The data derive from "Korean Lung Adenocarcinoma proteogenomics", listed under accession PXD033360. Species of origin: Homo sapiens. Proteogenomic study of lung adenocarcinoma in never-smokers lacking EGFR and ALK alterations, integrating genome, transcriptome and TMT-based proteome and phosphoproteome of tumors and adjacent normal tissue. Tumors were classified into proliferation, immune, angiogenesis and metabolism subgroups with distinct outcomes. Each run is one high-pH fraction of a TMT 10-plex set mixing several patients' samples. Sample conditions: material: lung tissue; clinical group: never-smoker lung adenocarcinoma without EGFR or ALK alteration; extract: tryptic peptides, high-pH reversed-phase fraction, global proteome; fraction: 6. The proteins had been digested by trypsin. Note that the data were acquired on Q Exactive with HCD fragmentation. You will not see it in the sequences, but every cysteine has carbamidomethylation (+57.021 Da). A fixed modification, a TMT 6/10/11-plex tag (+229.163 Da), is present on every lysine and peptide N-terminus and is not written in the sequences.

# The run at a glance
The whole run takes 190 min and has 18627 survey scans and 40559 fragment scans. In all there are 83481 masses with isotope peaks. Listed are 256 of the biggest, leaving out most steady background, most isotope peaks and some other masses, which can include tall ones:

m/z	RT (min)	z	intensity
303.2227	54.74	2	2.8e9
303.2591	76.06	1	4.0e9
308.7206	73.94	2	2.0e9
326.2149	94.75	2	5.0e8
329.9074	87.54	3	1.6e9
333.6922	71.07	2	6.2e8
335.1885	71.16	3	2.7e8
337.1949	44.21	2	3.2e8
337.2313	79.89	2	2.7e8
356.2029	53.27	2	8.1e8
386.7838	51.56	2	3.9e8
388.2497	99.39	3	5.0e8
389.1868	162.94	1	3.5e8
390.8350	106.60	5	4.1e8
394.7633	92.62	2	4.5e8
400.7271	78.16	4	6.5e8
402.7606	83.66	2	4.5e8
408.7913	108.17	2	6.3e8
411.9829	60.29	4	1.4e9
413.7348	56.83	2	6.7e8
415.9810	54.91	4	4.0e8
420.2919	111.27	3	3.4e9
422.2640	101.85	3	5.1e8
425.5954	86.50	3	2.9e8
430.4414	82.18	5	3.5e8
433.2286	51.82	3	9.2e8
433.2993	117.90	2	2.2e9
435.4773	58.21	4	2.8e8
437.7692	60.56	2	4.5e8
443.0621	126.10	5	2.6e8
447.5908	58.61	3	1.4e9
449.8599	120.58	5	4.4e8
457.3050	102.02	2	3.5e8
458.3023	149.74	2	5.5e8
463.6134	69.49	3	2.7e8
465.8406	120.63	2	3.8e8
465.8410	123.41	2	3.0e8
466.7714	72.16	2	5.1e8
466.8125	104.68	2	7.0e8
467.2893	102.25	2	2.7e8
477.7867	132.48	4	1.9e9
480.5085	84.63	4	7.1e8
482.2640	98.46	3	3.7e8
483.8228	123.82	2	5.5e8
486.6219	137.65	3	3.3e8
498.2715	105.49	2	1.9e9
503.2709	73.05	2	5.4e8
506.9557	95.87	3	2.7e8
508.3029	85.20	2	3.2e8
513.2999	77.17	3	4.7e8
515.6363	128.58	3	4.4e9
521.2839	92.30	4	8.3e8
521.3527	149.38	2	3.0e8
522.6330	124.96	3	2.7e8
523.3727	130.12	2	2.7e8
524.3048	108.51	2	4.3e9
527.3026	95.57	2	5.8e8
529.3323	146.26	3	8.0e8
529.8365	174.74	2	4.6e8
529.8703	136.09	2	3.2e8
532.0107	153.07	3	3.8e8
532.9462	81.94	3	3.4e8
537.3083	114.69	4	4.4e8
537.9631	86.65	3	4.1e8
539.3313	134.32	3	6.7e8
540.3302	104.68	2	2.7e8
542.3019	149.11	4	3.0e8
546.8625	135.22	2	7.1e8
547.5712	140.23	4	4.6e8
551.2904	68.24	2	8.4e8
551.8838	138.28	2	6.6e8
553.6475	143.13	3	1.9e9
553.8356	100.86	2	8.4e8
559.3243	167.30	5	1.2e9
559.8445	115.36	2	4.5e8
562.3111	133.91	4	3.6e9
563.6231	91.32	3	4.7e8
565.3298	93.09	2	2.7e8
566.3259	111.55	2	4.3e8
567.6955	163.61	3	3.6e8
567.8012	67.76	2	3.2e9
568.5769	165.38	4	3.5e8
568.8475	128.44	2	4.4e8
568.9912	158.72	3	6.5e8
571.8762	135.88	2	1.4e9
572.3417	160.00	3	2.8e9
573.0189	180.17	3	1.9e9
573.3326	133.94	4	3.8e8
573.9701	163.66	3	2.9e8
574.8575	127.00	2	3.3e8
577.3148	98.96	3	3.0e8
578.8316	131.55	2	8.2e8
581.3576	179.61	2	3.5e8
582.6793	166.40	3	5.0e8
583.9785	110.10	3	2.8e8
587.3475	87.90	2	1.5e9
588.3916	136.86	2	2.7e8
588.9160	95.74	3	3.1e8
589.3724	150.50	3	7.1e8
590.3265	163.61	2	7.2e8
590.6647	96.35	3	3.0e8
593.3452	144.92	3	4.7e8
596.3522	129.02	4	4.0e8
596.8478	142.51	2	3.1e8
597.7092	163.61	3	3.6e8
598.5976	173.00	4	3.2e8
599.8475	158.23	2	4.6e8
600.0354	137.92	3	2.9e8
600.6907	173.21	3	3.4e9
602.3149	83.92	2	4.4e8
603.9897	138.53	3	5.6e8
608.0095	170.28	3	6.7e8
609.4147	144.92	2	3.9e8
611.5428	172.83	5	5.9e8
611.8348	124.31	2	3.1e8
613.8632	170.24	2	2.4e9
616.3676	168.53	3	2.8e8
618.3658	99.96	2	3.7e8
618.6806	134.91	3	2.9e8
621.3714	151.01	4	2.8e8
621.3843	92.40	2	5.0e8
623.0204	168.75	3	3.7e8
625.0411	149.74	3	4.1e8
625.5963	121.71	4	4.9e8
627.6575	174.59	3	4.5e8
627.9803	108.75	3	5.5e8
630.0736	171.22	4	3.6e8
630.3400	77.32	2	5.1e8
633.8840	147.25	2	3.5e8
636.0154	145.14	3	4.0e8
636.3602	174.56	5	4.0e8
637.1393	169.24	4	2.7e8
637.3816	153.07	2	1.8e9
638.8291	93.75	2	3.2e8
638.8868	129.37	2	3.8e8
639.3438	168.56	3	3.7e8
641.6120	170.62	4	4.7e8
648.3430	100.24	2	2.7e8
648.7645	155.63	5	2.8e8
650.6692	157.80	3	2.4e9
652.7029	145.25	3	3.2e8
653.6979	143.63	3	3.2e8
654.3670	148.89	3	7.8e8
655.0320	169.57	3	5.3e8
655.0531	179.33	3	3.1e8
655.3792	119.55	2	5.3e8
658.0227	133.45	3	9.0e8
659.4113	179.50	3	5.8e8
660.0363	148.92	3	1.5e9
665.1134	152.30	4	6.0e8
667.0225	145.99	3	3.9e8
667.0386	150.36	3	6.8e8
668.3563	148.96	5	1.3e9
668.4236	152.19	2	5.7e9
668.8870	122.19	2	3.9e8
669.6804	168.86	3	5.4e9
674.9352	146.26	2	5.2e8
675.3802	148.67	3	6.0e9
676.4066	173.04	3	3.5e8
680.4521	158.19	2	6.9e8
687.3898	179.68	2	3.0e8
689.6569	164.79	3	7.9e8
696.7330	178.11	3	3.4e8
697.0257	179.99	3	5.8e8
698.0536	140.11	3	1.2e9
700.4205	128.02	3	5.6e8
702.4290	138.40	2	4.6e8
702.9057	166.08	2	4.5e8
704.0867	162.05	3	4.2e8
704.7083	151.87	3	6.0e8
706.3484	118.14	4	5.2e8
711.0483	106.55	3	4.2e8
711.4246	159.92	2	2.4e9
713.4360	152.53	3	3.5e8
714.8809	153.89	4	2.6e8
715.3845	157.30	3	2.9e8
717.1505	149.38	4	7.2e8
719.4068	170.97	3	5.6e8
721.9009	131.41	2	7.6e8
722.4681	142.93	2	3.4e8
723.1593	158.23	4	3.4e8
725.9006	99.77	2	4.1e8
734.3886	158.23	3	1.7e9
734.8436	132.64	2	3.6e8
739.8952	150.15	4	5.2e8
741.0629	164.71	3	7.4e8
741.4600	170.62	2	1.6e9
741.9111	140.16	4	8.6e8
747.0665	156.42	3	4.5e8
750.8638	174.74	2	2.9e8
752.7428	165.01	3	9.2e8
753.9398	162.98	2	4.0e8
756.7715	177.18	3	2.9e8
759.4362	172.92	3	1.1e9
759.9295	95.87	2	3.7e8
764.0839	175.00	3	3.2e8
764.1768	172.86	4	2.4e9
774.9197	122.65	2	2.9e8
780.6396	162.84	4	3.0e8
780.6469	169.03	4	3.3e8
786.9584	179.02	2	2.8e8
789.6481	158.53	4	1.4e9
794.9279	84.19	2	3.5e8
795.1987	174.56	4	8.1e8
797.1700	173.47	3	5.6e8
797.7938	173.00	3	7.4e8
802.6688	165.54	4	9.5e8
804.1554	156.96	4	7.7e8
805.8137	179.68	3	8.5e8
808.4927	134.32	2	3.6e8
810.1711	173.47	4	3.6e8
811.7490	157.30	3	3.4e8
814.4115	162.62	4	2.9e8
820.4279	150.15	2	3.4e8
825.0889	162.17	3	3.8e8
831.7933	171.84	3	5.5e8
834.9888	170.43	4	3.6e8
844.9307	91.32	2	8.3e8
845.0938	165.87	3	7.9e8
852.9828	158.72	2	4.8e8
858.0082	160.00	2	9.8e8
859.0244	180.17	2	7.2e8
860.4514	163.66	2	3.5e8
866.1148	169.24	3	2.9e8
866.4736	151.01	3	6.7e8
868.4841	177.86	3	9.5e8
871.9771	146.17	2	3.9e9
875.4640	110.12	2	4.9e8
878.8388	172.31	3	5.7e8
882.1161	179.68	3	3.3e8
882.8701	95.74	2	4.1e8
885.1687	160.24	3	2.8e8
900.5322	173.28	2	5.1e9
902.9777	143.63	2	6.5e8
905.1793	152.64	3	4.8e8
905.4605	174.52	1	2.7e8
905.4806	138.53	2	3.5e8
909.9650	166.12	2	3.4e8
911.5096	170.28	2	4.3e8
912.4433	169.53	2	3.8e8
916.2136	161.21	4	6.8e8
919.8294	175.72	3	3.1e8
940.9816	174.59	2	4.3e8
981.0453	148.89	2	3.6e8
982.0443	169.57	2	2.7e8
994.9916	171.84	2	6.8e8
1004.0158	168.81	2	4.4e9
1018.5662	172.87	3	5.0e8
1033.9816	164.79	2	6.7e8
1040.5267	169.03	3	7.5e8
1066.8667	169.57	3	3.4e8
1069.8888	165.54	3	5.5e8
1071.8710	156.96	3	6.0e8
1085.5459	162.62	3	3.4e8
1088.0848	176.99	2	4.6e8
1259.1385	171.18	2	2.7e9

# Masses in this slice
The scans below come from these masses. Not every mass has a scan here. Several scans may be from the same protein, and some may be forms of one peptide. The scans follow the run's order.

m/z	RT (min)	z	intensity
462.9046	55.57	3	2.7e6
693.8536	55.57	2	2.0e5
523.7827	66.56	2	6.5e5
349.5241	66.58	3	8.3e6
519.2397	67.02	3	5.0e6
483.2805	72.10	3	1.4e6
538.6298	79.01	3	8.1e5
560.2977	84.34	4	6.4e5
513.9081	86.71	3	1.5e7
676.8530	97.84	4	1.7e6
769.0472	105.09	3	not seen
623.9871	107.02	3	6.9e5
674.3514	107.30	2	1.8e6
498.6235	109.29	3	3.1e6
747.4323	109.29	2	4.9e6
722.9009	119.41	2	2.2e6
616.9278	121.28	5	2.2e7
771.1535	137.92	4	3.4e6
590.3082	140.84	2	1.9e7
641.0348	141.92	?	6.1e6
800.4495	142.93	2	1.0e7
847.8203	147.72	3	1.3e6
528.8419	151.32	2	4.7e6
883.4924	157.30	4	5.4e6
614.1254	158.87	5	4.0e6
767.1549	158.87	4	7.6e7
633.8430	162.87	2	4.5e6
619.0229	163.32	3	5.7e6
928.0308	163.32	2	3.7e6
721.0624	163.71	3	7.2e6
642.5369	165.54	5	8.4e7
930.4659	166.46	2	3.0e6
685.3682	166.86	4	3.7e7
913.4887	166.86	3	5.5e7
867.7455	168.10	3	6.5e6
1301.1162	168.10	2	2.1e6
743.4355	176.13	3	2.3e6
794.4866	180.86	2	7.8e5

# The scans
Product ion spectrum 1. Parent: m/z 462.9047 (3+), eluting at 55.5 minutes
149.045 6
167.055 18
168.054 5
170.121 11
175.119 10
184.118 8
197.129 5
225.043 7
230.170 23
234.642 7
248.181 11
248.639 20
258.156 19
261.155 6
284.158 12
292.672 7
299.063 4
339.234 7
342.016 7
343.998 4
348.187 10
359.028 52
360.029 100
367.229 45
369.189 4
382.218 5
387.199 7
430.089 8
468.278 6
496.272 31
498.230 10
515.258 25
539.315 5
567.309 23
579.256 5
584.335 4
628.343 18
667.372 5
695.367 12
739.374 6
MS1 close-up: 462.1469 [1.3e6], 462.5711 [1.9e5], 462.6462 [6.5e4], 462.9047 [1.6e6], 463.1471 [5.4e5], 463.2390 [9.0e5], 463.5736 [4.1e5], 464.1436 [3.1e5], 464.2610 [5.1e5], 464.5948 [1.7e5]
Fragment ions:
y(1) +R	175.119
y(4) +QEM[Oxidation]	579.256
b(1) +H	367.229
b(1)^2	184.118
b(2) +E	496.272
b(2)^2	248.639
b(3) +A	567.309
b(3)^2	284.158
b(4) +Q	695.367
b(4)^2	348.187
y(2)-64	258.156
y(3)-64	387.199
y(4)-64	515.258
y(5)-64	628.343
a(1)	339.234
a(2)	468.278
a(3)	539.315
a(4)	667.372
cleaved tag	230.170
Putative peptide: HEAQIQEM[Oxidation]R (confidence 98%)
Protein: Myosin-9 (MYH9, P35579)

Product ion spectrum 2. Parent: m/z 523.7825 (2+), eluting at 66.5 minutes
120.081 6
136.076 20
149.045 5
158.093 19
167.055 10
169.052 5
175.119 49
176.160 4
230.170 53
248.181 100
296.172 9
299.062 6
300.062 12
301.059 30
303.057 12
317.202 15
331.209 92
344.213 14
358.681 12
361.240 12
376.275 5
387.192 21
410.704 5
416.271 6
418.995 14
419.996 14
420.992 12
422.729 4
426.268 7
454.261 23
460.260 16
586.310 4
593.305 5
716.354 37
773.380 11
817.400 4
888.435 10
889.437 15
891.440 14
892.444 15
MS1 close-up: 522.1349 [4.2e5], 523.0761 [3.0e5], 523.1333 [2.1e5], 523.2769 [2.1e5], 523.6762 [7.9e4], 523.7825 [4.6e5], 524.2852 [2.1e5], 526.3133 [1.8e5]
Fragment ions:
y(1) +R	175.119
y(3) +GV	331.209
y(5) +FD	593.305
b(1) +S	317.202
b(2) +H	454.261
b(4) +FD	716.354
b(4)^2	358.681
b(5) +G	773.380
b(5)^2	387.192
y(1)-17	158.093
a(2)	426.268
F immonium	120.081
cleaved tag	230.170
Putative peptide: SHFDGVR (confidence 90%)
Protein: Striatin-3 (STRN3, Q13033)

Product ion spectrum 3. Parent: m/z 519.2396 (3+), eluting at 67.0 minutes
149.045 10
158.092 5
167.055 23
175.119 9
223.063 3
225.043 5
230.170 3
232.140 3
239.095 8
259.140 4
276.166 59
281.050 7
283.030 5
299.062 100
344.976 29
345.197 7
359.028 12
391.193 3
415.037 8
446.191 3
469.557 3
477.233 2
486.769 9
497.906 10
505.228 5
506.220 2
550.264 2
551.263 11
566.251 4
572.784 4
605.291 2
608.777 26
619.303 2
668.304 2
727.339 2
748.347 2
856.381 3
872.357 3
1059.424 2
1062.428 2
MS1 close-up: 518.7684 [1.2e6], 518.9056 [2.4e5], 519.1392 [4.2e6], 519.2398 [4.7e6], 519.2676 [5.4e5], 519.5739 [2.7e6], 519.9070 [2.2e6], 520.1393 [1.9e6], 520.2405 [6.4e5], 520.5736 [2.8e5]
Fragment ions:
y(1) +R	175.119
y(2) +T	276.166
y(3) +D	391.193
y(4) +D	506.220
y(5) +L	619.303
y(6) +E	748.347
b(1) +D	345.197
b(2) +C	505.228
y(1)-17	158.092
y(2)-17	259.140
a(2)	477.233
precursor-64^3	497.906
cleaved tag	230.170
Putative peptide: DCM[Oxidation]RELDDTR (confidence 99%)
Protein: Myosin-9 (MYH9, P35579)

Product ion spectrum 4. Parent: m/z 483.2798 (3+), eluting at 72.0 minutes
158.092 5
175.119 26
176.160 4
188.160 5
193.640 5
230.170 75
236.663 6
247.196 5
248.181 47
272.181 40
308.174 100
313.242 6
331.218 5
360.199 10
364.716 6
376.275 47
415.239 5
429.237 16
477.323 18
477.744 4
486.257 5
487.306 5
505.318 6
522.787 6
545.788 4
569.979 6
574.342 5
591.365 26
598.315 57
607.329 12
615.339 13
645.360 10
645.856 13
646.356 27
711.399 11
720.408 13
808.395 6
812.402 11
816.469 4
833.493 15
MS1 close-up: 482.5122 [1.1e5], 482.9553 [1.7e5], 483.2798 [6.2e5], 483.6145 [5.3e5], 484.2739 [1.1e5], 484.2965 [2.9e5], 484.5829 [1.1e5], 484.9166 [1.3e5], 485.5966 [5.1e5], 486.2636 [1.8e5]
Fragment ions:
y(1) +K	376.275
y(2) +T	477.323
y(3) +N	591.365
y(4) +E	720.408
y(5) +L	833.493
b(1)^2 +R	193.640
b(3) +ND	615.339
b(3)^2	308.174
b(4)^2 +L	364.716
b(5)^2 +E	429.237
b(6)^2 +N	486.257
y(3)-17	574.342
y(5)-17	816.469
b(3)-17	598.315
b(4)-17	711.399
b(6)-17^2	477.744
cleaved tag	230.170
Putative peptide: RNDLENTK (confidence 99%)
Protein: Rho GTPase-activating protein 29 (ARHGAP29, Q52LW3)

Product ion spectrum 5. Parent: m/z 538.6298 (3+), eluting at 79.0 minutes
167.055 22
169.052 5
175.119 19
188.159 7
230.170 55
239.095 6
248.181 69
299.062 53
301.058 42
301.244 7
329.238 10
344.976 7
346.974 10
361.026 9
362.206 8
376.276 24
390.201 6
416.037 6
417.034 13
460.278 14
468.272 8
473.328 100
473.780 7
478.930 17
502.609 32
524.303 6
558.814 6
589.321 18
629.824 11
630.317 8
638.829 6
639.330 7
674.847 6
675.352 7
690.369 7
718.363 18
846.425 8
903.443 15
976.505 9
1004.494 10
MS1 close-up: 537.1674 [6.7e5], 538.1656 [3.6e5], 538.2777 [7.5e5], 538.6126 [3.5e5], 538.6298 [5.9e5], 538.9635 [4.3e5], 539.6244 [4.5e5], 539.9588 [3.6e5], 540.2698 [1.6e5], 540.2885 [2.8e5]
Fragment ions:
y(1) +K	376.276
y(2) +P	473.328
b(1) +V	329.238
b(2) +M	460.278
b(3) +Q[Deamidated]	589.321
b(4) +E	718.363
b(5) +Q	846.425
b(6) +G	903.443
b(7) +T	1004.494
a(1)	301.244
a(4)	690.369
cleaved tag	230.170
Putative peptide: VMQ[Deamidated]EQGTHPK (confidence 99%)
Protein: Myosin-9 (MYH9, P35579)

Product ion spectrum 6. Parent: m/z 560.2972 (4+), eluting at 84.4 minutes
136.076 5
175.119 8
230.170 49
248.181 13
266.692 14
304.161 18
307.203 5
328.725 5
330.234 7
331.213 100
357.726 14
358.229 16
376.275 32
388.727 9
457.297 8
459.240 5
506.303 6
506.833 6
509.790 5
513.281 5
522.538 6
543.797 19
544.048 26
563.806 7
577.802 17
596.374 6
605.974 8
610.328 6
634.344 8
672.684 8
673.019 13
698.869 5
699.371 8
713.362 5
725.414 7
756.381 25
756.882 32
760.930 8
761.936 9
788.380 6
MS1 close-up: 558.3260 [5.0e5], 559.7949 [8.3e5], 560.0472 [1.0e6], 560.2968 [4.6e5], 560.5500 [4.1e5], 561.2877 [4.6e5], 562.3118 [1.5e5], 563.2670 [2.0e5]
Fragment ions:
y(1) +K	376.275
y(2)^2 +R	266.692
y(3)^2 +E	331.213
y(4)^2 +D	388.727
y(6)^2 +LE	509.790
b(1) +Q	358.229
b(2) +V	457.297
b(3)^2 +R	307.203
b(11)^2	788.380
b(3)-17	596.374
b(4)-17	725.414
a(1)	330.234
precursor-64^4	543.797
cleaved tag	230.170
precursor-64^4 isotope	544.048
Putative peptide: QVREM[Oxidation]EAELEDERK at M+2 (confidence 99%)
Protein: Myosin-9 (MYH9, P35579)

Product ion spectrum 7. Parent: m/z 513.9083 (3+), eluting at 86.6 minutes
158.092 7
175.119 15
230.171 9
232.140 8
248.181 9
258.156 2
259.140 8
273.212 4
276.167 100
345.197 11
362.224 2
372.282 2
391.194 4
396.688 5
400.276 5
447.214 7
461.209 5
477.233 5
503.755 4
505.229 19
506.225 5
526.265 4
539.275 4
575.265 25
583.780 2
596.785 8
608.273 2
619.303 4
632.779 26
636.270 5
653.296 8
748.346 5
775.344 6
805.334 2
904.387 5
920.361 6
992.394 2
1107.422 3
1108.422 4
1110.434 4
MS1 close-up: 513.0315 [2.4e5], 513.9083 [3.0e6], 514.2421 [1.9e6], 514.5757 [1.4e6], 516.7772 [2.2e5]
Compared with scan 3, this peptide measures about 15.99 Da lighter. Recurring here: scan 3's b(1), b(2), y(1), y(2), y(3), y(4), y(5) and y(6).
Fragment ions:
y(1) +R	175.119
y(2) +T	276.167
y(3) +D	391.194
y(4) +D	506.225
y(5) +L	619.303
y(6) +E	748.346
b(1) +D	345.197
b(2) +C	505.229
b(3) +M	636.270
b(4)^2 +R	396.688
b(5)^2 +E	461.209
b(7)^2 +LD	575.265
b(8)^2 +D	632.779
y(1)-17	158.092
y(2)-18	258.156
y(2)-17	259.140
b(4)-17	775.344
b(5)-17	904.387
a(2)	477.233
a(3)	608.273
cleaved tag	230.171
Putative peptide: DCMRELDDTR (confidence 99%)
Protein: Myosin-9 (MYH9, P35579)

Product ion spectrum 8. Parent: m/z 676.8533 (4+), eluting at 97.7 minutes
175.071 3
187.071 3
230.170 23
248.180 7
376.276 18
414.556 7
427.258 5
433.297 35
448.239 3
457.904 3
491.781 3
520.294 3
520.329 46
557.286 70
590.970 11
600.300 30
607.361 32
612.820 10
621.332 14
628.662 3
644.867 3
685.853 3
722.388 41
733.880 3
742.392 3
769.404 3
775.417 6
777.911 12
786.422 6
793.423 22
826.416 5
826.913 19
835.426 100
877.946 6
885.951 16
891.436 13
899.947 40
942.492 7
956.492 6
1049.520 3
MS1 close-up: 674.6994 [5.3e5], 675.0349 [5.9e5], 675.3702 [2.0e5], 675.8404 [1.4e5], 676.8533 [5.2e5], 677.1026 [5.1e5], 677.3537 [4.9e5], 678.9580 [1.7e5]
Fragment ions:
y(1) +K	376.276
y(2) +G	433.297
y(3) +S	520.329
y(4) +S	607.361
y(5) +N[Deamidated]	722.388
y(6) +A	793.423
b(8)^2	621.332
b(8)^3	414.556
b(9)^2 +E	685.853
b(10)^2 +L	742.392
b(11)^2 +A	777.911
b(12)^2 +D	835.426
b(12)^3	557.286
b(13)^2 +E	899.947
b(13)^3	600.300
b(14)^2 +I	956.492
b(16)^2 +AN[Deamidated]	1049.520
y(6)-18	775.417
b(8)-17^2	612.820
b(10)-17^2	733.880
b(11)-17^2	769.404
b(12)-18^2	826.416
b(12)-17^2	826.913
b(13)-17^2	891.436
internal SS	175.071
internal AD	187.071
cleaved tag	230.170
Putative peptide: RQAQQERDELADEIAN[Deamidated]SSGK (confidence 99%)
Protein: Myosin-9 (MYH9, P35579)

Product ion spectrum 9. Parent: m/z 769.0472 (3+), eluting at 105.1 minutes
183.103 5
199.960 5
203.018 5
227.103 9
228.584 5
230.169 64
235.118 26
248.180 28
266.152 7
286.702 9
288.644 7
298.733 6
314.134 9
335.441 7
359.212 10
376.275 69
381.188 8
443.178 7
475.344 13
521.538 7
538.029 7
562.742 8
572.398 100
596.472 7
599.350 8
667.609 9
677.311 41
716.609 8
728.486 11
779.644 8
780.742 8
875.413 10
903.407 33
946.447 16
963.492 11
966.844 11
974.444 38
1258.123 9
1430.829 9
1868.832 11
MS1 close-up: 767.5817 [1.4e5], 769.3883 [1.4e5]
Fragment ions: no ion series assigned
Putative peptide: no confident match

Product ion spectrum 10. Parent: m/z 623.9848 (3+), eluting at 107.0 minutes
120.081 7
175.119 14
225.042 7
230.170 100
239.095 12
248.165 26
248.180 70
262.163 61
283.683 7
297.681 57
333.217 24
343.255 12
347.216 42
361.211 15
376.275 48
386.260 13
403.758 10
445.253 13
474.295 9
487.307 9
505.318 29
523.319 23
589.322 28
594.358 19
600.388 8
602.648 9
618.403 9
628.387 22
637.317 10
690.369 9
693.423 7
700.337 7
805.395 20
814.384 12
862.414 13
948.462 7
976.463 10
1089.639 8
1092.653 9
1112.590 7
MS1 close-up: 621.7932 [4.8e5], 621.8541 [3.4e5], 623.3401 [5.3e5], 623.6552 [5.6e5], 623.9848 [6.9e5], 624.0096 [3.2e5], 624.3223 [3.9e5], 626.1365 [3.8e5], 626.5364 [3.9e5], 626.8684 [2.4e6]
Fragment ions:
y(1) +K	376.275
y(2) +E	505.318
y(3) +I	618.403
b(1) +M	361.211
b(2) +L	474.295
b(3) +D	589.322
b(4) +T	690.369
b(5) +D	805.395
b(6) +G	862.414
b(7) +N	976.463
y(2)-18	487.307
y(3)-18	600.388
a(1)	333.217
a(7)	948.462
precursor-64^3	602.648
cleaved tag	230.170
Putative peptide: MLDTDGNEM[Oxidation]IEK (confidence 99%)
Protein: Calcium uptake protein 2, mitochondrial (MICU2, Q8IYU8)

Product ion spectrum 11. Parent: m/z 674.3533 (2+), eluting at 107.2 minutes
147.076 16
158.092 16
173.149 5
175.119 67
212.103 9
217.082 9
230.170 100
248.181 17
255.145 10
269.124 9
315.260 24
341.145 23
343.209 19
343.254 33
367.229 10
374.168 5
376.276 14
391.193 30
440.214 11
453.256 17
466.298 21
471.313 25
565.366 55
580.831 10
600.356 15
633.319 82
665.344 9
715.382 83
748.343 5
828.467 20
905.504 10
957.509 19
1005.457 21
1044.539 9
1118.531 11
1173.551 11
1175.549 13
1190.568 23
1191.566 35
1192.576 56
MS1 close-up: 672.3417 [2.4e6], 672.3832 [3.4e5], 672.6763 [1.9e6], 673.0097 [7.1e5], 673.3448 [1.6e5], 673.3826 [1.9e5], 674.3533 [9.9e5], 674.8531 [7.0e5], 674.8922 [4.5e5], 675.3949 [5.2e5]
Fragment ions:
y(1) +R	175.119
y(3) +SE	391.193
y(5) +LE	633.319
y(6) +D	748.343
y(8) +QE	1005.457
b(1) +L	343.254
b(2) +Q	471.313
b(3) +E	600.356
b(4) +D	715.382
b(5) +L	828.467
b(6) +E	957.509
b(7) +S	1044.539
y(1)-17	158.092
y(3)-17	374.168
a(1)	315.260
precursor-18^2	665.344
internal ES	217.082
cleaved tag	230.170
Putative peptide: LQEDLESER (confidence 99%)
Protein: Myosin-9 (MYH9, P35579)

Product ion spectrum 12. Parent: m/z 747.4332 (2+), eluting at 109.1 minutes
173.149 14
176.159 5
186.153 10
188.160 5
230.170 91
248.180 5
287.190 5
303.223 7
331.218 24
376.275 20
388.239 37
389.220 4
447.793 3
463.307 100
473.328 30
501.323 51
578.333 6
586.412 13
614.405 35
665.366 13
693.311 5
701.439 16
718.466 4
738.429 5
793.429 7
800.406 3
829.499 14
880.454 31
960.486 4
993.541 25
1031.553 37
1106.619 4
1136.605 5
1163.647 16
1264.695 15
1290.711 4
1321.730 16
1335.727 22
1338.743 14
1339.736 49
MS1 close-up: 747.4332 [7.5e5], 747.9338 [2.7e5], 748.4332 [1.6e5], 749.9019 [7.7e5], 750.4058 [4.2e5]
Fragment ions:
y(1) +K	376.275
y(2) +S	463.307
y(3) +D	578.333
y(4) +S	665.366
y(5) +Q	793.429
y(6) +S	880.454
y(7) +L	993.541
y(8) +L	1106.619
y(9) +G	1163.647
b(1) +T	331.218
b(2) +G	388.239
b(3) +L	501.323
b(4) +L	614.405
b(5) +S	701.439
b(6) +Q	829.499
b(8) +SD	1031.553
a(1)	303.223
a(3)	473.328
a(4)	586.412
precursor-18^2	738.429
cleaved tag	230.170
Putative peptide: TGLLSQSDSK (confidence 99%)
Protein: Myosin-9 (MYH9, P35579)

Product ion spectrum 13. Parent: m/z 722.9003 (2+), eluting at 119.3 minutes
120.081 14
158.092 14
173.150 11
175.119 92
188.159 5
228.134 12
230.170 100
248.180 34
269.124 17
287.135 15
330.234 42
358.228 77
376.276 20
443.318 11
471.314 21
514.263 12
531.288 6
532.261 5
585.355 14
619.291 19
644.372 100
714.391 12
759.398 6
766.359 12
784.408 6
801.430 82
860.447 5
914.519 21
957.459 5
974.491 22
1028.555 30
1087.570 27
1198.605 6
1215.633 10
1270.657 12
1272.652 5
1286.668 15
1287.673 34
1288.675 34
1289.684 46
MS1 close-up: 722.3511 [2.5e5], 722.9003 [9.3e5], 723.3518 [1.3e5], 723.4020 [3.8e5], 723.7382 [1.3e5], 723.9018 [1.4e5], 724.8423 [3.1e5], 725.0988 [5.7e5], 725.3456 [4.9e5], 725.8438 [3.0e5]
Fragment ions:
y(1) +R	175.119
y(4) +NLE	531.288
y(5) +L	644.372
y(6) +D	759.398
y(7) +T	860.447
y(8) +N	974.491
y(9) +I	1087.570
b(1) +Q	358.228
b(2) +I	471.314
b(3) +N	585.355
b(5) +TD	801.430
b(6) +L	914.519
b(7) +N	1028.555
y(1)-17	158.092
y(2)-17	287.135
y(4)-17	514.263
y(8)-17	957.459
b(5)-17	784.408
a(1)	330.234
a(2)	443.318
precursor-17^2	714.391
internal IN	228.134
cleaved tag	230.170
Putative peptide: QINTDLNLER (confidence 99%)
Protein: Myosin-9 (MYH9, P35579)

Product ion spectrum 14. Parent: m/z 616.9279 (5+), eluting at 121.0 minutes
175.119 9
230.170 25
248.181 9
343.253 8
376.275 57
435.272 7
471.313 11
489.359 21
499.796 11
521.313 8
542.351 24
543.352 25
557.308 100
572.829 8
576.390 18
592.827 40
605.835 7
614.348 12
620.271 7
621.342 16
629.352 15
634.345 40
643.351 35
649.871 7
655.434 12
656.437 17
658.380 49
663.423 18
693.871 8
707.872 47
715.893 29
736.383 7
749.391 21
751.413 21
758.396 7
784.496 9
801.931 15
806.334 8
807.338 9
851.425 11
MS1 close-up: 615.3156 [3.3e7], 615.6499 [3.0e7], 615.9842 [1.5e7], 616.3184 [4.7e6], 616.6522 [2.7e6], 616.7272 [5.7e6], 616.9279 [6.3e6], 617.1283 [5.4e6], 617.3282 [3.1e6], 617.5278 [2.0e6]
Fragment ions:
y(1) +K	376.275
y(2) +L	489.359
y(3) +S	576.390
y(4) +S	663.423
b(1) +L	343.253
b(2) +Q	471.313
b(5)^2 +REL	435.272
b(6)^2 +E	499.796
b(7)^2 +D	557.308
b(8)^2 +A	592.827
b(9)^2 +T	643.351
b(10)^2 +E	707.872
b(11)^2 +T	758.396
b(13)^2 +AD	851.425
y(8)-17^2	572.829
b(9)-18^2	634.345
b(11)-18^2	749.391
cleaved tag	230.170
Putative peptide: LQRELEDATETADAM[Oxidation]NREVSSLK (confidence 90%)
Protein: Myosin-9 (MYH9, P35579)

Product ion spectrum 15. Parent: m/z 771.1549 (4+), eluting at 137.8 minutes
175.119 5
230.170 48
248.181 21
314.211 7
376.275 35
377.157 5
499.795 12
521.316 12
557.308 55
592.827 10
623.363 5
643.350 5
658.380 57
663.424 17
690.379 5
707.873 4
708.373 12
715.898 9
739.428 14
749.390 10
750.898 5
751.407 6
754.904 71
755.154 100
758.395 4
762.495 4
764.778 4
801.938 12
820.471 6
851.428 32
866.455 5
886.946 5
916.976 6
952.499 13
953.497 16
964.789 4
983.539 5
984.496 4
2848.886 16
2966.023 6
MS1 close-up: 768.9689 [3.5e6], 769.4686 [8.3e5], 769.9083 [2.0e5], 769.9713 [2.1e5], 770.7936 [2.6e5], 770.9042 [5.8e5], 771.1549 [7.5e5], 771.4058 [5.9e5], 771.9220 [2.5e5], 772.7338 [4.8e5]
Fragment ions:
y(1) +K	376.275
y(4) +SSL	663.424
y(5) +V	762.495
y(10)^2	690.379
y(16)^2	984.496
b(3)^2 +LQR	314.211
b(6)^2 +ELE	499.795
b(7)^2 +D	557.308
b(8)^2 +A	592.827
b(9)^2 +T	643.350
b(10)^2 +E	707.873
b(11)^2 +T	758.395
b(13)^2 +AD	851.428
b(14)^2 +A	886.946
y(10)-64^2	658.380
y(16)-64^2	952.499
b(4)-17	739.428
b(11)-18^2	749.390
precursor-64^4	754.904
cleaved tag	230.170
b(10)^2 isotope	708.373
precursor-64^4 isotope	755.154
Putative peptide: LQRELEDATETADAM[Oxidation]NREVSSLK at M+1 (confidence 99%)
Protein: Myosin-9 (MYH9, P35579)

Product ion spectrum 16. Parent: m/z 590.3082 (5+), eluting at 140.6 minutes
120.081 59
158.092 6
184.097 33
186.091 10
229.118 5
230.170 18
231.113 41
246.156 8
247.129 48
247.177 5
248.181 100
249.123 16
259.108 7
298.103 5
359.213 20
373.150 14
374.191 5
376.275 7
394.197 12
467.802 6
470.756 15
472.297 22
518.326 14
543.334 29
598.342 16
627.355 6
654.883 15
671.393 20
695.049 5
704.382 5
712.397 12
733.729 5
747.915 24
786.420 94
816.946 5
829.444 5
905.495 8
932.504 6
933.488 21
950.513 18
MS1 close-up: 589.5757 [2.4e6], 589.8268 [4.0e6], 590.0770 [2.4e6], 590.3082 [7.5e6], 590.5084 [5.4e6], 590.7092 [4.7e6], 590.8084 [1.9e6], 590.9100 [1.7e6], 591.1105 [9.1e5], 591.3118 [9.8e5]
Fragment ions: no ion series assigned
Putative peptide: not identified

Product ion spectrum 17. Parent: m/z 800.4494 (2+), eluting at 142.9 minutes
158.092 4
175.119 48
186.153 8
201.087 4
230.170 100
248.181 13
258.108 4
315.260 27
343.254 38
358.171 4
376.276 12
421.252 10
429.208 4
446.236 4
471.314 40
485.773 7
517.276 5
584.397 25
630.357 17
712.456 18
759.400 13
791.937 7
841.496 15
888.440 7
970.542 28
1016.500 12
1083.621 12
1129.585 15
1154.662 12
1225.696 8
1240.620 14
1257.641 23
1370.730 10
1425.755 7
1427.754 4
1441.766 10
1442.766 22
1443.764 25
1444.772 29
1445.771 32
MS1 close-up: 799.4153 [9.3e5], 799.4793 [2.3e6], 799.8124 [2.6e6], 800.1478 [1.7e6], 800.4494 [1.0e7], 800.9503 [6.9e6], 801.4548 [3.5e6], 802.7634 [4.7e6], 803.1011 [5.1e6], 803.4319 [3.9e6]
Fragment ions:
y(1) +R	175.119
y(4) +AAE	446.236
y(5) +A	517.276
y(6) +L	630.357
y(7) +E	759.400
y(8) +E	888.440
y(9) +Q	1016.500
y(10) +L	1129.585
y(11) +Q	1257.641
b(1) +I	343.254
b(2) +Q	471.314
b(3) +L	584.397
b(4) +Q	712.456
b(5) +E	841.496
b(6) +E	970.542
b(7) +L	1083.621
b(8) +A	1154.662
b(9) +A	1225.696
y(1)-17	158.092
y(3)-17	358.171
y(4)-17	429.208
y(11)-17	1240.620
a(1)	315.260
precursor-17^2	791.937
internal AE	201.087
internal QE	258.108
cleaved tag	230.170
Putative peptide: IQLQEELAAAER (confidence 99%)
Protein: Myosin-9 (MYH9, P35579)

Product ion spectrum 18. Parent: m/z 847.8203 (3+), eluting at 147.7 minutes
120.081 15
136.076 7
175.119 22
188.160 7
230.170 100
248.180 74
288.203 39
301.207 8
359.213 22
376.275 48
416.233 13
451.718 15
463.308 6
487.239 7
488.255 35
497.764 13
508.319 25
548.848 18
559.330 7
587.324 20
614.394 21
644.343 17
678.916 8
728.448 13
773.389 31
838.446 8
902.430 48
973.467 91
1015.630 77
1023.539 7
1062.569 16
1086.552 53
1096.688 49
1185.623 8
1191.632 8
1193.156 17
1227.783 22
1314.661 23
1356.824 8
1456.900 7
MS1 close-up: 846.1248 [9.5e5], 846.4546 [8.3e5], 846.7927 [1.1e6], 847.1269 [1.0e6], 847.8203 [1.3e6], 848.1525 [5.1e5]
Fragment ions:
y(1) +K	376.275
y(5)	1015.630
y(5)^2	508.319
y(7) +LV	1227.783
y(7)^2	614.394
y(8) +E	1356.824
y(8)^2	678.916
y(9)^2 +V	728.448
b(1) +E	359.213
b(2) +E	488.255
b(3) +V	587.324
b(4) +G	644.343
b(5) +E	773.389
b(6) +E	902.430
b(7) +A	973.467
b(8) +I	1086.552
b(9) +V	1185.623
b(10) +E	1314.661
y(6)-18	1096.688
y(6)-18^2	548.848
a(3)	559.330
cleaved tag	230.170
Putative peptide: EEVGEEAIVELVE[Dehydrated]NGKK (confidence 85%)
Protein: Myosin-9 (MYH9, P35579)

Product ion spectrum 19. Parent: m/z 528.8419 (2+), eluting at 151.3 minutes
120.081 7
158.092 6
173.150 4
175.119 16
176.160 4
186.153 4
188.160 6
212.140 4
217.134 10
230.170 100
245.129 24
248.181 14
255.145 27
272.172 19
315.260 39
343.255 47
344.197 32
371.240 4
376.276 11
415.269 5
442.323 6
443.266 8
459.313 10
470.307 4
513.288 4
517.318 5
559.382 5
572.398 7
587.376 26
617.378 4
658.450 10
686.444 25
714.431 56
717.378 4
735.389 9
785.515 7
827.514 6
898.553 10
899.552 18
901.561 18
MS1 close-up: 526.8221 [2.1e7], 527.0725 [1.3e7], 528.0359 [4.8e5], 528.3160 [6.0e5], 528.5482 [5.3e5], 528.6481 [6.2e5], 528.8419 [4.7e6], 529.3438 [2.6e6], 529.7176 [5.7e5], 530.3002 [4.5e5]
Fragment ions:
y(1) +R	175.119
y(2) +P	272.172
y(3) +V	371.240
y(4) +V	470.307
y(5) +F	617.378
y(6) +P	714.431
b(1) +L	343.255
b(3) +PF	587.376
b(4) +V	686.444
b(5) +V	785.515
y(1)-17	158.092
y(2)-17	255.145
a(1)	315.260
a(3)	559.382
a(4)	658.450
internal PF-28	217.134
internal PF	245.129
internal PFV	344.197
internal PFVV	443.266
F immonium	120.081
cleaved tag	230.170
Putative peptide: LPFVVPR (confidence 99%)
Protein: Myosin-9 (MYH9, P35579)

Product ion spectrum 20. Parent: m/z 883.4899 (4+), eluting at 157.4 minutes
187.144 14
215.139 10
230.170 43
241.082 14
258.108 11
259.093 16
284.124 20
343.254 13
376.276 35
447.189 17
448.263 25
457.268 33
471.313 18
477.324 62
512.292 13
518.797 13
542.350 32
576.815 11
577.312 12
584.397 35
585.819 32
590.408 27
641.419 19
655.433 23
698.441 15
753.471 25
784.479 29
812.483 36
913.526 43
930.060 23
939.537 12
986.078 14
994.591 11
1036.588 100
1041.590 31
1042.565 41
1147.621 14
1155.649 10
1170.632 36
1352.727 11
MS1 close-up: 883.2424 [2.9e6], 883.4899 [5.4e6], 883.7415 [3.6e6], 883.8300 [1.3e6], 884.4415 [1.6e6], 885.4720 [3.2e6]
Fragment ions:
y(1) +K	376.276
y(12)^2	930.060
b(1) +I	343.254
b(3) +AQ	542.350
b(4) +L	655.433
b(5) +E	784.479
b(6) +E	913.526
b(7) +E	1042.565
b(8) +L	1155.649
internal TELI	457.268
cleaved tag	230.170
Putative peptide: IAQLEEELEEEQGNTELINDRLKK at M+2 (confidence 85%)
Protein: Myosin-9 (MYH9, P35579)

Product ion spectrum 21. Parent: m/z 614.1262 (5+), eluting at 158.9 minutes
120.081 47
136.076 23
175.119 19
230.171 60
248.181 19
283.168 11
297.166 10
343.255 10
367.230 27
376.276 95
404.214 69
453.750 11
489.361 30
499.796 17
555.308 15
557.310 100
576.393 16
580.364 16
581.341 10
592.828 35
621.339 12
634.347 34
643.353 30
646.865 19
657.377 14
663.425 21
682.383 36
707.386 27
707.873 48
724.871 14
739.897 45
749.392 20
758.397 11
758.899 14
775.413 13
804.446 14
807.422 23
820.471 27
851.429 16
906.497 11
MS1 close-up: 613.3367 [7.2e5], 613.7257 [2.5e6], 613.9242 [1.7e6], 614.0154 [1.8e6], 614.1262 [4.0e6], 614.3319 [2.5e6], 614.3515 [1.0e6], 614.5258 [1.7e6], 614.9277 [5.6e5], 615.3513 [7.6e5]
Fragment ions:
y(1) +K	376.276
y(2) +L	489.361
y(3) +S	576.393
y(4) +S	663.425
y(8)^2	581.341
y(9)^2 +M	646.865
y(10)^2 +A	682.383
y(11)^2 +D	739.897
y(12)^2 +A	775.413
b(1) +L	343.255
b(6)^2	499.796
b(7)^2 +D	557.310
b(8)^2 +A	592.828
b(9)^2 +T	643.353
b(10)^2 +E	707.873
b(11)^2 +T	758.397
b(13)^2 +AD	851.429
b(9)-18^2	634.347
b(11)-18^2	749.392
cleaved tag	230.171
b(11)^2 isotope	758.899
Putative peptide: LQRELEDATETADAMNREVSSLK at M+2 (confidence 99%)
Protein: Myosin-9 (MYH9, P35579)

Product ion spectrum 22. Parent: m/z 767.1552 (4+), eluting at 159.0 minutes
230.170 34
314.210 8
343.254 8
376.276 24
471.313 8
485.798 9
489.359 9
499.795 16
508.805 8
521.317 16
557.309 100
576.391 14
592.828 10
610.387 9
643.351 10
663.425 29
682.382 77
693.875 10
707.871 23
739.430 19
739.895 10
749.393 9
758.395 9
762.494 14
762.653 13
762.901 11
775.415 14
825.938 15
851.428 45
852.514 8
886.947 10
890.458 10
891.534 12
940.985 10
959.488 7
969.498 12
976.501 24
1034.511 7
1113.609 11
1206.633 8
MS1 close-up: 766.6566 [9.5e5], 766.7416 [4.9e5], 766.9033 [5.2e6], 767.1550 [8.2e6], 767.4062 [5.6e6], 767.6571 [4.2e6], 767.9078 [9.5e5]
Fragment ions:
y(1) +K	376.276
y(2) +L	489.359
y(3) +S	576.391
y(4) +S	663.425
y(5) +V	762.494
y(6) +E	891.534
y(10)^2	682.382
y(11)^2 +D	739.895
y(12)^2 +A	775.415
y(13)^2 +T	825.938
y(14)^2 +E	890.458
y(15)^2 +T	940.985
y(16)^2 +A	976.501
b(1) +L	343.254
b(2) +Q	471.313
b(3)^2 +R	314.210
b(6)^2 +ELE	499.795
b(7) +D	1113.609
b(7)^2	557.309
b(8)^2 +A	592.828
b(9)^2 +T	643.351
b(10)^2 +E	707.871
b(11)^2 +T	758.395
b(13)^2 +AD	851.428
b(14)^2 +A	886.947
b(3)-17	610.387
b(4)-17	739.430
b(5)-17	852.514
b(11)-18^2	749.393
precursor-17^4	762.653
cleaved tag	230.170
precursor-17^4 isotope	762.901
Putative peptide: LQRELEDATETADAMNREVSSLK at M+1 (confidence 99%)
Protein: Myosin-9 (MYH9, P35579)

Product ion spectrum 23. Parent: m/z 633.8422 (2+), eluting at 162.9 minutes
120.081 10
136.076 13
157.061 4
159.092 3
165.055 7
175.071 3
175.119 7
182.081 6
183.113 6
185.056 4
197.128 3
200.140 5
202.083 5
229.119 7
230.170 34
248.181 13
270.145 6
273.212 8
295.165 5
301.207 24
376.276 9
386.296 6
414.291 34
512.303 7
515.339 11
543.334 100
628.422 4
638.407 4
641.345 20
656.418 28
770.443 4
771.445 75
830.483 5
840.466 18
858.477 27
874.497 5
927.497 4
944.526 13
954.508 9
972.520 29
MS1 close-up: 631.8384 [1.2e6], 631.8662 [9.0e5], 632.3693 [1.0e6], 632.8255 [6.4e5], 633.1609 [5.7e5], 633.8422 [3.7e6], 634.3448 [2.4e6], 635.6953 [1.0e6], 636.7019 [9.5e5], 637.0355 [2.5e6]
Fragment ions:
y(1) +Y	182.081
y(2) +L	295.165
b(1) +A	301.207
b(2) +L	414.291
b(3) +E	543.334
b(4) +L	656.418
b(5) +D	771.445
b(6) +S	858.477
b(7) +N	972.520
b(4)-18	638.407
b(6)-18	840.466
b(7)-18	954.508
a(1)	273.212
a(2)	386.296
a(3)	515.339
a(4)	628.422
a(6)	830.483
a(7)	944.526
internal SN	202.083
internal LD	229.119
Y immonium	136.076
cleaved tag	230.170
Putative peptide: ALELDSNLY (confidence 99%)
Protein: Myosin-9 (MYH9, P35579)

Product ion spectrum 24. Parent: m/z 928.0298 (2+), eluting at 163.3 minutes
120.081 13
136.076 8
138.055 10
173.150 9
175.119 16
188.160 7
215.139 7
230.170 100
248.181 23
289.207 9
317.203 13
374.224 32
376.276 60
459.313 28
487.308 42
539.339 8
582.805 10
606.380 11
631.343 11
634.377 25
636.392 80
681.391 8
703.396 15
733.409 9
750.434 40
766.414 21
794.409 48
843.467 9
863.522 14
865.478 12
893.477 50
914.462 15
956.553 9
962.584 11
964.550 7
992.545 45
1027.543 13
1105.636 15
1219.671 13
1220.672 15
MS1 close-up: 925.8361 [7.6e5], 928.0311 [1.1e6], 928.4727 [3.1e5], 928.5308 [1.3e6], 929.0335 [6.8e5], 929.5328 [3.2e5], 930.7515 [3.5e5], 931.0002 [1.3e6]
Fragment ions:
y(1) +K	376.276
y(2) +Y	539.339
y(3) +P	636.392
y(4) +N	750.434
y(5) +I	863.522
y(6) +V	962.584
b(1) +S	317.203
b(2) +G	374.224
b(3) +L	487.308
b(4) +F	634.377
b(5) +C	794.409
b(6) +V	893.477
b(7) +V	992.545
b(8) +I	1105.636
b(9) +N	1219.671
y(4)-17	733.409
a(1)	289.207
a(3)	459.313
a(4)	606.380
a(5)	766.414
a(6)	865.478
a(7)	964.550
F immonium	120.081
Y immonium	136.076
cleaved tag	230.170
b(9) isotope	1220.672
Putative peptide: SGLFCVVINPYK (confidence 99%)
Protein: Myosin-9 (MYH9, P35579) (or a close relative)

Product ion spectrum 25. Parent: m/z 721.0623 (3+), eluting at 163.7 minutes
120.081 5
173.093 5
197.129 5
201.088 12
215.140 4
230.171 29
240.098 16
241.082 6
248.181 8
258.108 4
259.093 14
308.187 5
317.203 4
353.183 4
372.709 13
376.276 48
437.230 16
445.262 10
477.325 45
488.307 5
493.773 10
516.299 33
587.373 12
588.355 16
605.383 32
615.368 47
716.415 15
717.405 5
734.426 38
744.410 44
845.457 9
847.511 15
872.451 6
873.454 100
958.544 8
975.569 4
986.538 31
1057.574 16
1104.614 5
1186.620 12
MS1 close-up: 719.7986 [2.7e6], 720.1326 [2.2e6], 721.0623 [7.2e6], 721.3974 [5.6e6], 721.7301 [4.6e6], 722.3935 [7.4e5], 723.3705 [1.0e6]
Fragment ions:
y(1) +K	376.276
y(2) +T	477.325
y(3) +Q	605.383
y(4) +E	734.426
y(5) +L	847.511
y(6) +Q	975.569
y(7) +E	1104.614
b(1) +S	317.203
b(2) +Q	445.262
b(3) +A	516.299
b(4) +V	615.368
b(5) +E	744.410
b(6) +E	873.454
b(7) +L	986.538
b(8) +A	1057.574
b(9) +E	1186.620
y(3)-18	587.373
y(3)-17	588.355
y(4)-18	716.415
y(4)-17	717.405
y(6)-17	958.544
a(3)	488.307
a(6)	845.457
internal AE-28	173.093
internal AE	201.088
internal EQ-18	240.098
internal EE-18	241.082
internal EQ	258.108
internal EE	259.093
cleaved tag	230.171
Putative peptide: SQAVEELAEQLEQTK (confidence 99%)
Protein: Myosin-9 (MYH9, P35579)

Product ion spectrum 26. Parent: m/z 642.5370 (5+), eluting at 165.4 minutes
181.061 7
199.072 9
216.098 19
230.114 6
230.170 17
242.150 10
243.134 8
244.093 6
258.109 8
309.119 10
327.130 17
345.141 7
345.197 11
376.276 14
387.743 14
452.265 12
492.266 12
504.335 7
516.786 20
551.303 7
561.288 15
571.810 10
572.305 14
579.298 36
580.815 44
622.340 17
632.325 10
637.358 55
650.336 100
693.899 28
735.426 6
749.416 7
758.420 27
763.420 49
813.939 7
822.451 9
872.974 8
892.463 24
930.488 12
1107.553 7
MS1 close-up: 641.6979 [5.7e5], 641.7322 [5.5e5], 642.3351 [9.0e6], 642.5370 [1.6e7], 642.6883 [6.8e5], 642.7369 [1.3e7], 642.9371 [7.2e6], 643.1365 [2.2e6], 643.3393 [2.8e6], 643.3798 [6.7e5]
Fragment ions:
y(1) +K	376.276
y(2) +Q	504.335
y(4)^2 +NR	387.743
y(5)^2 +E	452.265
y(6)^2 +E	516.786
y(7)^2 +Q	580.815
y(8)^2 +L	637.358
y(9)^2 +L	693.899
y(10)^2 +E	758.420
y(11)^2 +Q	822.451
y(12)^2 +T	872.974
y(13)^2 +D	930.488
b(1) +D	345.197
b(2) +F	492.266
b(3) +S	579.298
b(4) +A	650.336
b(5) +L	763.420
b(6) +E	892.463
b(8) +SQ	1107.553
y(7)-18^2	571.810
y(7)-17^2	572.305
y(10)-18^2	749.416
y(11)-17^2	813.939
b(3)-18	561.288
b(4)-18	632.325
a(3)	551.303
a(4)	622.340
a(5)	735.426
internal SQ	216.098
internal TQ	230.114
internal QL	242.150
internal LE	243.134
internal QD	244.093
internal QE	258.109
internal ESQ-18	327.130
internal ESQ	345.141
cleaved tag	230.170
Putative peptide: DFSALESQLQDTQELLQEENRQK at M+1 (confidence 99%)
Protein: Myosin-9 (MYH9, P35579)

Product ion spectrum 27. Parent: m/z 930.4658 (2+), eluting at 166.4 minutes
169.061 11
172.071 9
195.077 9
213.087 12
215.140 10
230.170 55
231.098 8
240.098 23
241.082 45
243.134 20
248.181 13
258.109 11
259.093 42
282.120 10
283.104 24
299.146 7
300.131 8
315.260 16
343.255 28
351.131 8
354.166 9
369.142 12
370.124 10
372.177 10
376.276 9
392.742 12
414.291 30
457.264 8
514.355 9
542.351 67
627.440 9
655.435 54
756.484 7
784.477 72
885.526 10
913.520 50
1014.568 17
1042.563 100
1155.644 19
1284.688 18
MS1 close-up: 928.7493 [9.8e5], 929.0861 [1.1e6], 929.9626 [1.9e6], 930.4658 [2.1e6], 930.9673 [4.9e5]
Fragment ions:
b(1) +I	343.255
b(2) +A	414.291
b(3) +Q	542.351
b(4) +L	655.435
b(5) +E	784.477
b(6) +E	913.520
b(7) +E	1042.563
b(8) +L	1155.644
b(9) +E	1284.688
y(2)-18	172.071
y(3)-18	300.131
a(1)	315.260
a(3)	514.355
a(4)	627.440
a(5)	756.484
a(6)	885.526
a(7)	1014.568
internal LE-28	215.140
internal EE-28	231.098
internal EQ-18	240.098
internal EE-18	241.082
internal LE	243.134
internal EQ	258.109
internal EE	259.093
internal LEE-18	354.166
internal LEE	372.177
cleaved tag	230.170
Putative peptide: IAQLEEELEEEQGN (confidence 90%)
Protein: Myosin-9 (MYH9, P35579) (or a close relative)

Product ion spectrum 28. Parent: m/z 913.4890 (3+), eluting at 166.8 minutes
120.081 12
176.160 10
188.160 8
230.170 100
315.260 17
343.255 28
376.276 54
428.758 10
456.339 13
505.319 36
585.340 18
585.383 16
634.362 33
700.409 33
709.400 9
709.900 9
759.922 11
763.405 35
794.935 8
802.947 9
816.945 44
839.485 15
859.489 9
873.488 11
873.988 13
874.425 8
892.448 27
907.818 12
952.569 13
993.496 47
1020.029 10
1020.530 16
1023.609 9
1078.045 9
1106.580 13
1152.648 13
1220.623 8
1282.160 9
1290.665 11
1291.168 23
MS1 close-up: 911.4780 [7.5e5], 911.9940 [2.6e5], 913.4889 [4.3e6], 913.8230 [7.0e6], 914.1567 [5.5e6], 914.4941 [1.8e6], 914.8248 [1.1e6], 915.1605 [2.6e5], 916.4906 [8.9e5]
Fragment ions:
y(1) +K	376.276
y(2) +E	505.319
y(3) +E	634.362
y(4) +E	763.405
y(5) +E	892.448
y(6) +T	993.496
y(7) +L	1106.580
y(8) +N	1220.623
y(15)^2	1020.029
b(1) +L	343.255
b(2) +L	456.339
b(3) +E	585.383
b(4) +D	700.409
b(5)^2 +R	428.758
b(8)^2 +IAE	585.340
b(10)^2 +FT	709.400
b(11)^2 +T	759.922
b(12)^2 +N	816.945
b(13)^2 +L	873.488
b(5)-17	839.485
b(6)-17	952.569
b(7)-17	1023.609
b(8)-17	1152.648
a(1)	315.260
precursor-17^3	907.818
F immonium	120.081
cleaved tag	230.170
b(10)^2 isotope	709.900
b(13)^2 isotope	873.988
y(15)^2 isotope	1020.530
Putative peptide: LLEDRIAEFTTNLTEEEEK (confidence 99%)
Protein: Myosin-9 (MYH9, P35579)

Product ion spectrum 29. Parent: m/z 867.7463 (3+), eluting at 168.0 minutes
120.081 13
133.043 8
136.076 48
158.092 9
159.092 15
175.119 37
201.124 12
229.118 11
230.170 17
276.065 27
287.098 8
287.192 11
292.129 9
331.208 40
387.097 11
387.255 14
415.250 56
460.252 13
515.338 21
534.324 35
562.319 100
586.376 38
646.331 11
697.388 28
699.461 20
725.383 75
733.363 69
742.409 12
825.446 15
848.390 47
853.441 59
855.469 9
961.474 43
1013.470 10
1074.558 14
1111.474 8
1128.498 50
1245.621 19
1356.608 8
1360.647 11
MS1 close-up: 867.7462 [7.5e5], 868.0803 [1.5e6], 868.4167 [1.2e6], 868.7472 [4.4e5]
Fragment ions:
y(1) +R	175.119
y(3) +GV	331.208
y(4) +E	460.252
y(5) +W	646.331
y(6) +S	733.363
y(7) +D	848.390
y(8) +L	961.474
y(9) +L	1074.558
y(11) +GN	1245.621
y(12) +D	1360.647
b(1) +G	287.192
b(2) +Q	415.250
b(3) +F	562.319
b(4) +Y	725.383
b(5) +Q	853.441
b(6) +C	1013.470
b(7) +D	1128.498
b(9) +LD	1356.608
y(1)-17	158.092
b(7)-17	1111.474
a(2)	387.255
a(3)	534.324
a(4)	697.388
a(5)	825.446
internal DL-28	201.124
internal DL	229.118
internal CD	276.065
internal DGN	287.098
internal YQ	292.129
F immonium	120.081
C(cam) immonium	133.043
Y immonium	136.076
W immonium	159.092
cleaved tag	230.170
Putative peptide: GQFYQCDLDGNLLDSWEGVR (confidence 99%)
Protein: WD repeat-containing protein 26 (WDR26, Q9H7D7)

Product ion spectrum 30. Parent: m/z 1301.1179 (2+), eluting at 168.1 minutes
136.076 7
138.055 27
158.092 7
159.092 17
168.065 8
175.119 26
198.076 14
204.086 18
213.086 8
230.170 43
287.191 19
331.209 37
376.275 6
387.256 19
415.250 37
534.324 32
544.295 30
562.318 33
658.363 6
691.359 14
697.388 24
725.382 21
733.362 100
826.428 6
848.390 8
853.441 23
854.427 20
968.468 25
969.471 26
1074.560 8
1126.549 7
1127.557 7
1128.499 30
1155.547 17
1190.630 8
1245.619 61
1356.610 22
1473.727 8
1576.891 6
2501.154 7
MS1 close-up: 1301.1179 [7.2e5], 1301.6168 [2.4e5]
The same neutral mass as scan 29, at another charge and at about the same time. Shared peaks include that scan's b(7), b(9), y(1), y(3), y(6), y(7), y(9) and y(11).
Fragment ions:
y(1) +R	175.119
y(3) +GV	331.209
y(6) +SWE	733.362
y(7) +D	848.390
y(9) +LL	1074.560
y(11) +GN	1245.619
y(13) +LD	1473.727
b(1) +G	287.191
b(2) +Q	415.250
b(3) +F	562.318
b(4) +Y	725.382
b(5) +Q	853.441
b(7) +CD	1128.499
b(9) +LD	1356.610
y(1)-17	158.092
a(2)	387.256
a(3)	534.324
a(4)	697.388
Y immonium	136.076
W immonium	159.092
cleaved tag	230.170
Putative peptide: GQFYQCDLDGNLLDSWEGVR (confidence 99%)
Protein: WD repeat-containing protein 26 (WDR26, Q9H7D7)
Likely co-fragmented peptide: AQDFYNWPDESFDEM[Oxidation]DSTLAVQQYIQQNIR, charge 3, m/z 1299.61; its peaks: b(3) 544.295, y(5) 658.363, b(4) 691.359, b(5) 854.427, b(6) 968.468, y(9) 1190.630

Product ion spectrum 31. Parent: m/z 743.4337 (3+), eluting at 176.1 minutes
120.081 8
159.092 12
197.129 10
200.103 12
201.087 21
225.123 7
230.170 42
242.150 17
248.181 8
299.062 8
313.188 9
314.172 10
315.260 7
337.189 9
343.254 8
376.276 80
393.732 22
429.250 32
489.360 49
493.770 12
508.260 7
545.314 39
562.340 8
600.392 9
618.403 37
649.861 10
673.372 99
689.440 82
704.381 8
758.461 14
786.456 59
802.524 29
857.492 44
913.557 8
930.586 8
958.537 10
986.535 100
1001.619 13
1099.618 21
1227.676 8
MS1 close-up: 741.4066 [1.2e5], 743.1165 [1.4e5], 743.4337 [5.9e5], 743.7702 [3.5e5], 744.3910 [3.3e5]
Fragment ions:
y(1) +K	376.276
y(2) +L	489.360
y(3) +E	618.403
y(4) +A	689.440
y(5) +I	802.524
y(6) +Q	930.586
y(7) +A	1001.619
b(1) +L	343.254
b(3) +SD	545.314
b(4) +Q	673.372
b(5) +I	786.456
b(6) +A	857.492
b(7) +E	986.535
b(8) +L	1099.618
b(9) +Q	1227.676
y(3)-18	600.392
y(6)-17	913.557
a(1)	315.260
a(5)	758.461
a(7)	958.537
internal QA	200.103
internal AE	201.087
internal QI	242.150
internal QIA	313.188
internal IAE	314.172
cleaved tag	230.170
Putative peptide: LSDQIAELQAQIAELK (confidence 99%)
Protein: Myosin-9 (MYH9, P35579)

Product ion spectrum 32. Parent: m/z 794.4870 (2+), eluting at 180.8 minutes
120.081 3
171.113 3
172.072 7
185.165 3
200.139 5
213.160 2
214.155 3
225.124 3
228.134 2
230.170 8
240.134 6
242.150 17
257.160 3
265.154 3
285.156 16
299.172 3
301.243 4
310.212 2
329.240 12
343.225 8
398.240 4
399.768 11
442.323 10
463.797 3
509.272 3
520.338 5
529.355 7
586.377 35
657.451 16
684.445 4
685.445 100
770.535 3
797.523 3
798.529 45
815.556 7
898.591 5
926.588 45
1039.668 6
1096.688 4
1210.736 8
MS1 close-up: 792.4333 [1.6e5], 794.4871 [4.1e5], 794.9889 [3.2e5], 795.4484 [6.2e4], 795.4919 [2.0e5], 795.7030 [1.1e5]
Fragment ions:
y(2) +VF	265.154
b(1) +V	329.240
b(2) +I	442.323
b(3) +S	529.355
b(4) +G	586.377
b(5) +V	685.445
b(6) +L	798.529
b(7) +Q	926.588
b(8) +L	1039.668
b(9) +G	1096.688
b(10) +N	1210.736
a(1)	301.243
a(5)	657.451
a(6)	770.535
a(7)	898.591
internal LG	171.113
internal GN	172.072
internal VL-28	185.165
internal NI-28	200.139
internal VL	213.160
internal LQ-28	214.155
internal NI	228.134
internal LQ	242.150
internal LGN	285.156
internal QLG	299.172
internal GVLQ	398.240
F immonium	120.081
cleaved tag	230.170
Putative peptide: VISGVLQLGNIVF (confidence 99%)
Protein: Myosin-9 (MYH9, P35579)

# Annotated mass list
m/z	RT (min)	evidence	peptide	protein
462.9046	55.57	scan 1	HEAQIQEM[Oxidation]R	MYH9
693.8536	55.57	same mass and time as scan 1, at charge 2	HEAQIQEM[Oxidation]R	MYH9
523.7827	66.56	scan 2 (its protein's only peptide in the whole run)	SHFDGVR	STRN3 (rests on one peptide)
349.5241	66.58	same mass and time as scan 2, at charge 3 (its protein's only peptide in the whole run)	SHFDGVR	STRN3 (rests on one peptide)
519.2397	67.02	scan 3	DCM[Oxidation]RELDDTR	MYH9
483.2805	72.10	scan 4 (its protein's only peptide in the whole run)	RNDLENTK	ARHGAP29 (rests on one peptide)
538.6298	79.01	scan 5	VMQ[Deamidated]EQGTHPK	MYH9
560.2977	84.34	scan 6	QVREM[Oxidation]EAELEDERK at M+2	MYH9
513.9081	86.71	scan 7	DCMRELDDTR	MYH9
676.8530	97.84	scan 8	RQAQQERDELADEIAN[Deamidated]SSGK	MYH9
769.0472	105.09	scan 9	unlabelled	-
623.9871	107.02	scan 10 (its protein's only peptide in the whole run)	MLDTDGNEM[Oxidation]IEK	MICU2 (rests on one peptide)
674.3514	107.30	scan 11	LQEDLESER	MYH9
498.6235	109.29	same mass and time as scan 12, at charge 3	TGLLSQSDSK	MYH9
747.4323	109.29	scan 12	TGLLSQSDSK	MYH9
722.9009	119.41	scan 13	QINTDLNLER	MYH9
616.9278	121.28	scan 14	LQRELEDATETADAM[Oxidation]NREVSSLK	MYH9
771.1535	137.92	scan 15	LQRELEDATETADAM[Oxidation]NREVSSLK at M+1	MYH9
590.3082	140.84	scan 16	unlabelled	-
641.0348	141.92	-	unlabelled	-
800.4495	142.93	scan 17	IQLQEELAAAER	MYH9
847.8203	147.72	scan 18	EEVGEEAIVELVE[Dehydrated]NGKK	MYH9
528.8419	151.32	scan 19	LPFVVPR	MYH9
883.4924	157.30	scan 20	IAQLEEELEEEQGNTELINDRLKK at M+2	MYH9
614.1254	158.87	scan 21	LQRELEDATETADAMNREVSSLK at M+2	MYH9
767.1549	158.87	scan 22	LQRELEDATETADAMNREVSSLK at M+1	MYH9
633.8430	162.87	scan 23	ALELDSNLY	MYH9
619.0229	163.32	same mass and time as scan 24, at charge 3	SGLFCVVINPYK	MYH9 (or a close relative)
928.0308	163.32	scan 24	SGLFCVVINPYK	MYH9 (or a close relative)
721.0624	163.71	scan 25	SQAVEELAEQLEQTK	MYH9
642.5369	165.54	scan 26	DFSALESQLQDTQELLQEENRQK at M+1	MYH9
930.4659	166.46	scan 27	IAQLEEELEEEQGN	MYH9 (or a close relative)
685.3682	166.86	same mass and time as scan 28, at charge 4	LLEDRIAEFTTNLTEEEEK	MYH9
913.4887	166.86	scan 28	LLEDRIAEFTTNLTEEEEK	MYH9
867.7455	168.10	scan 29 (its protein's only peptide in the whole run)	GQFYQCDLDGNLLDSWEGVR	WDR26 (rests on one peptide)
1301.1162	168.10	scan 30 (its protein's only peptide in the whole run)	GQFYQCDLDGNLLDSWEGVR	WDR26 (rests on one peptide)
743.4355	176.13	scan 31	LSDQIAELQAQIAELK	MYH9
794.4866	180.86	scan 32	VISGVLQLGNIVF	MYH9

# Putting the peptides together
- Scans 1, 3, 5, 6, 7, 8, 11, 12, 13, 14, 15, 17, 18, 19, 20, 21, 22, 23, 24, 25, 26, 27, 28, 31 and 32: 21 peptides of Myosin-9 (MYH9, P35579). These scans cover residues 48-64, 114-125, 342-354, 546-555, 746-754, 996-1014, 1060-1075, 1116-1124, 1183-1191, 1195-1209, 1286-1295, 1302-1324, 1590-1603, 1649-1658, 1683-1694, 1697-1716, 1731-1754, 1761-1770, 1896-1918 and 1926-1932 of its 1960 residues. 2 of the peptides could also come from a close relative.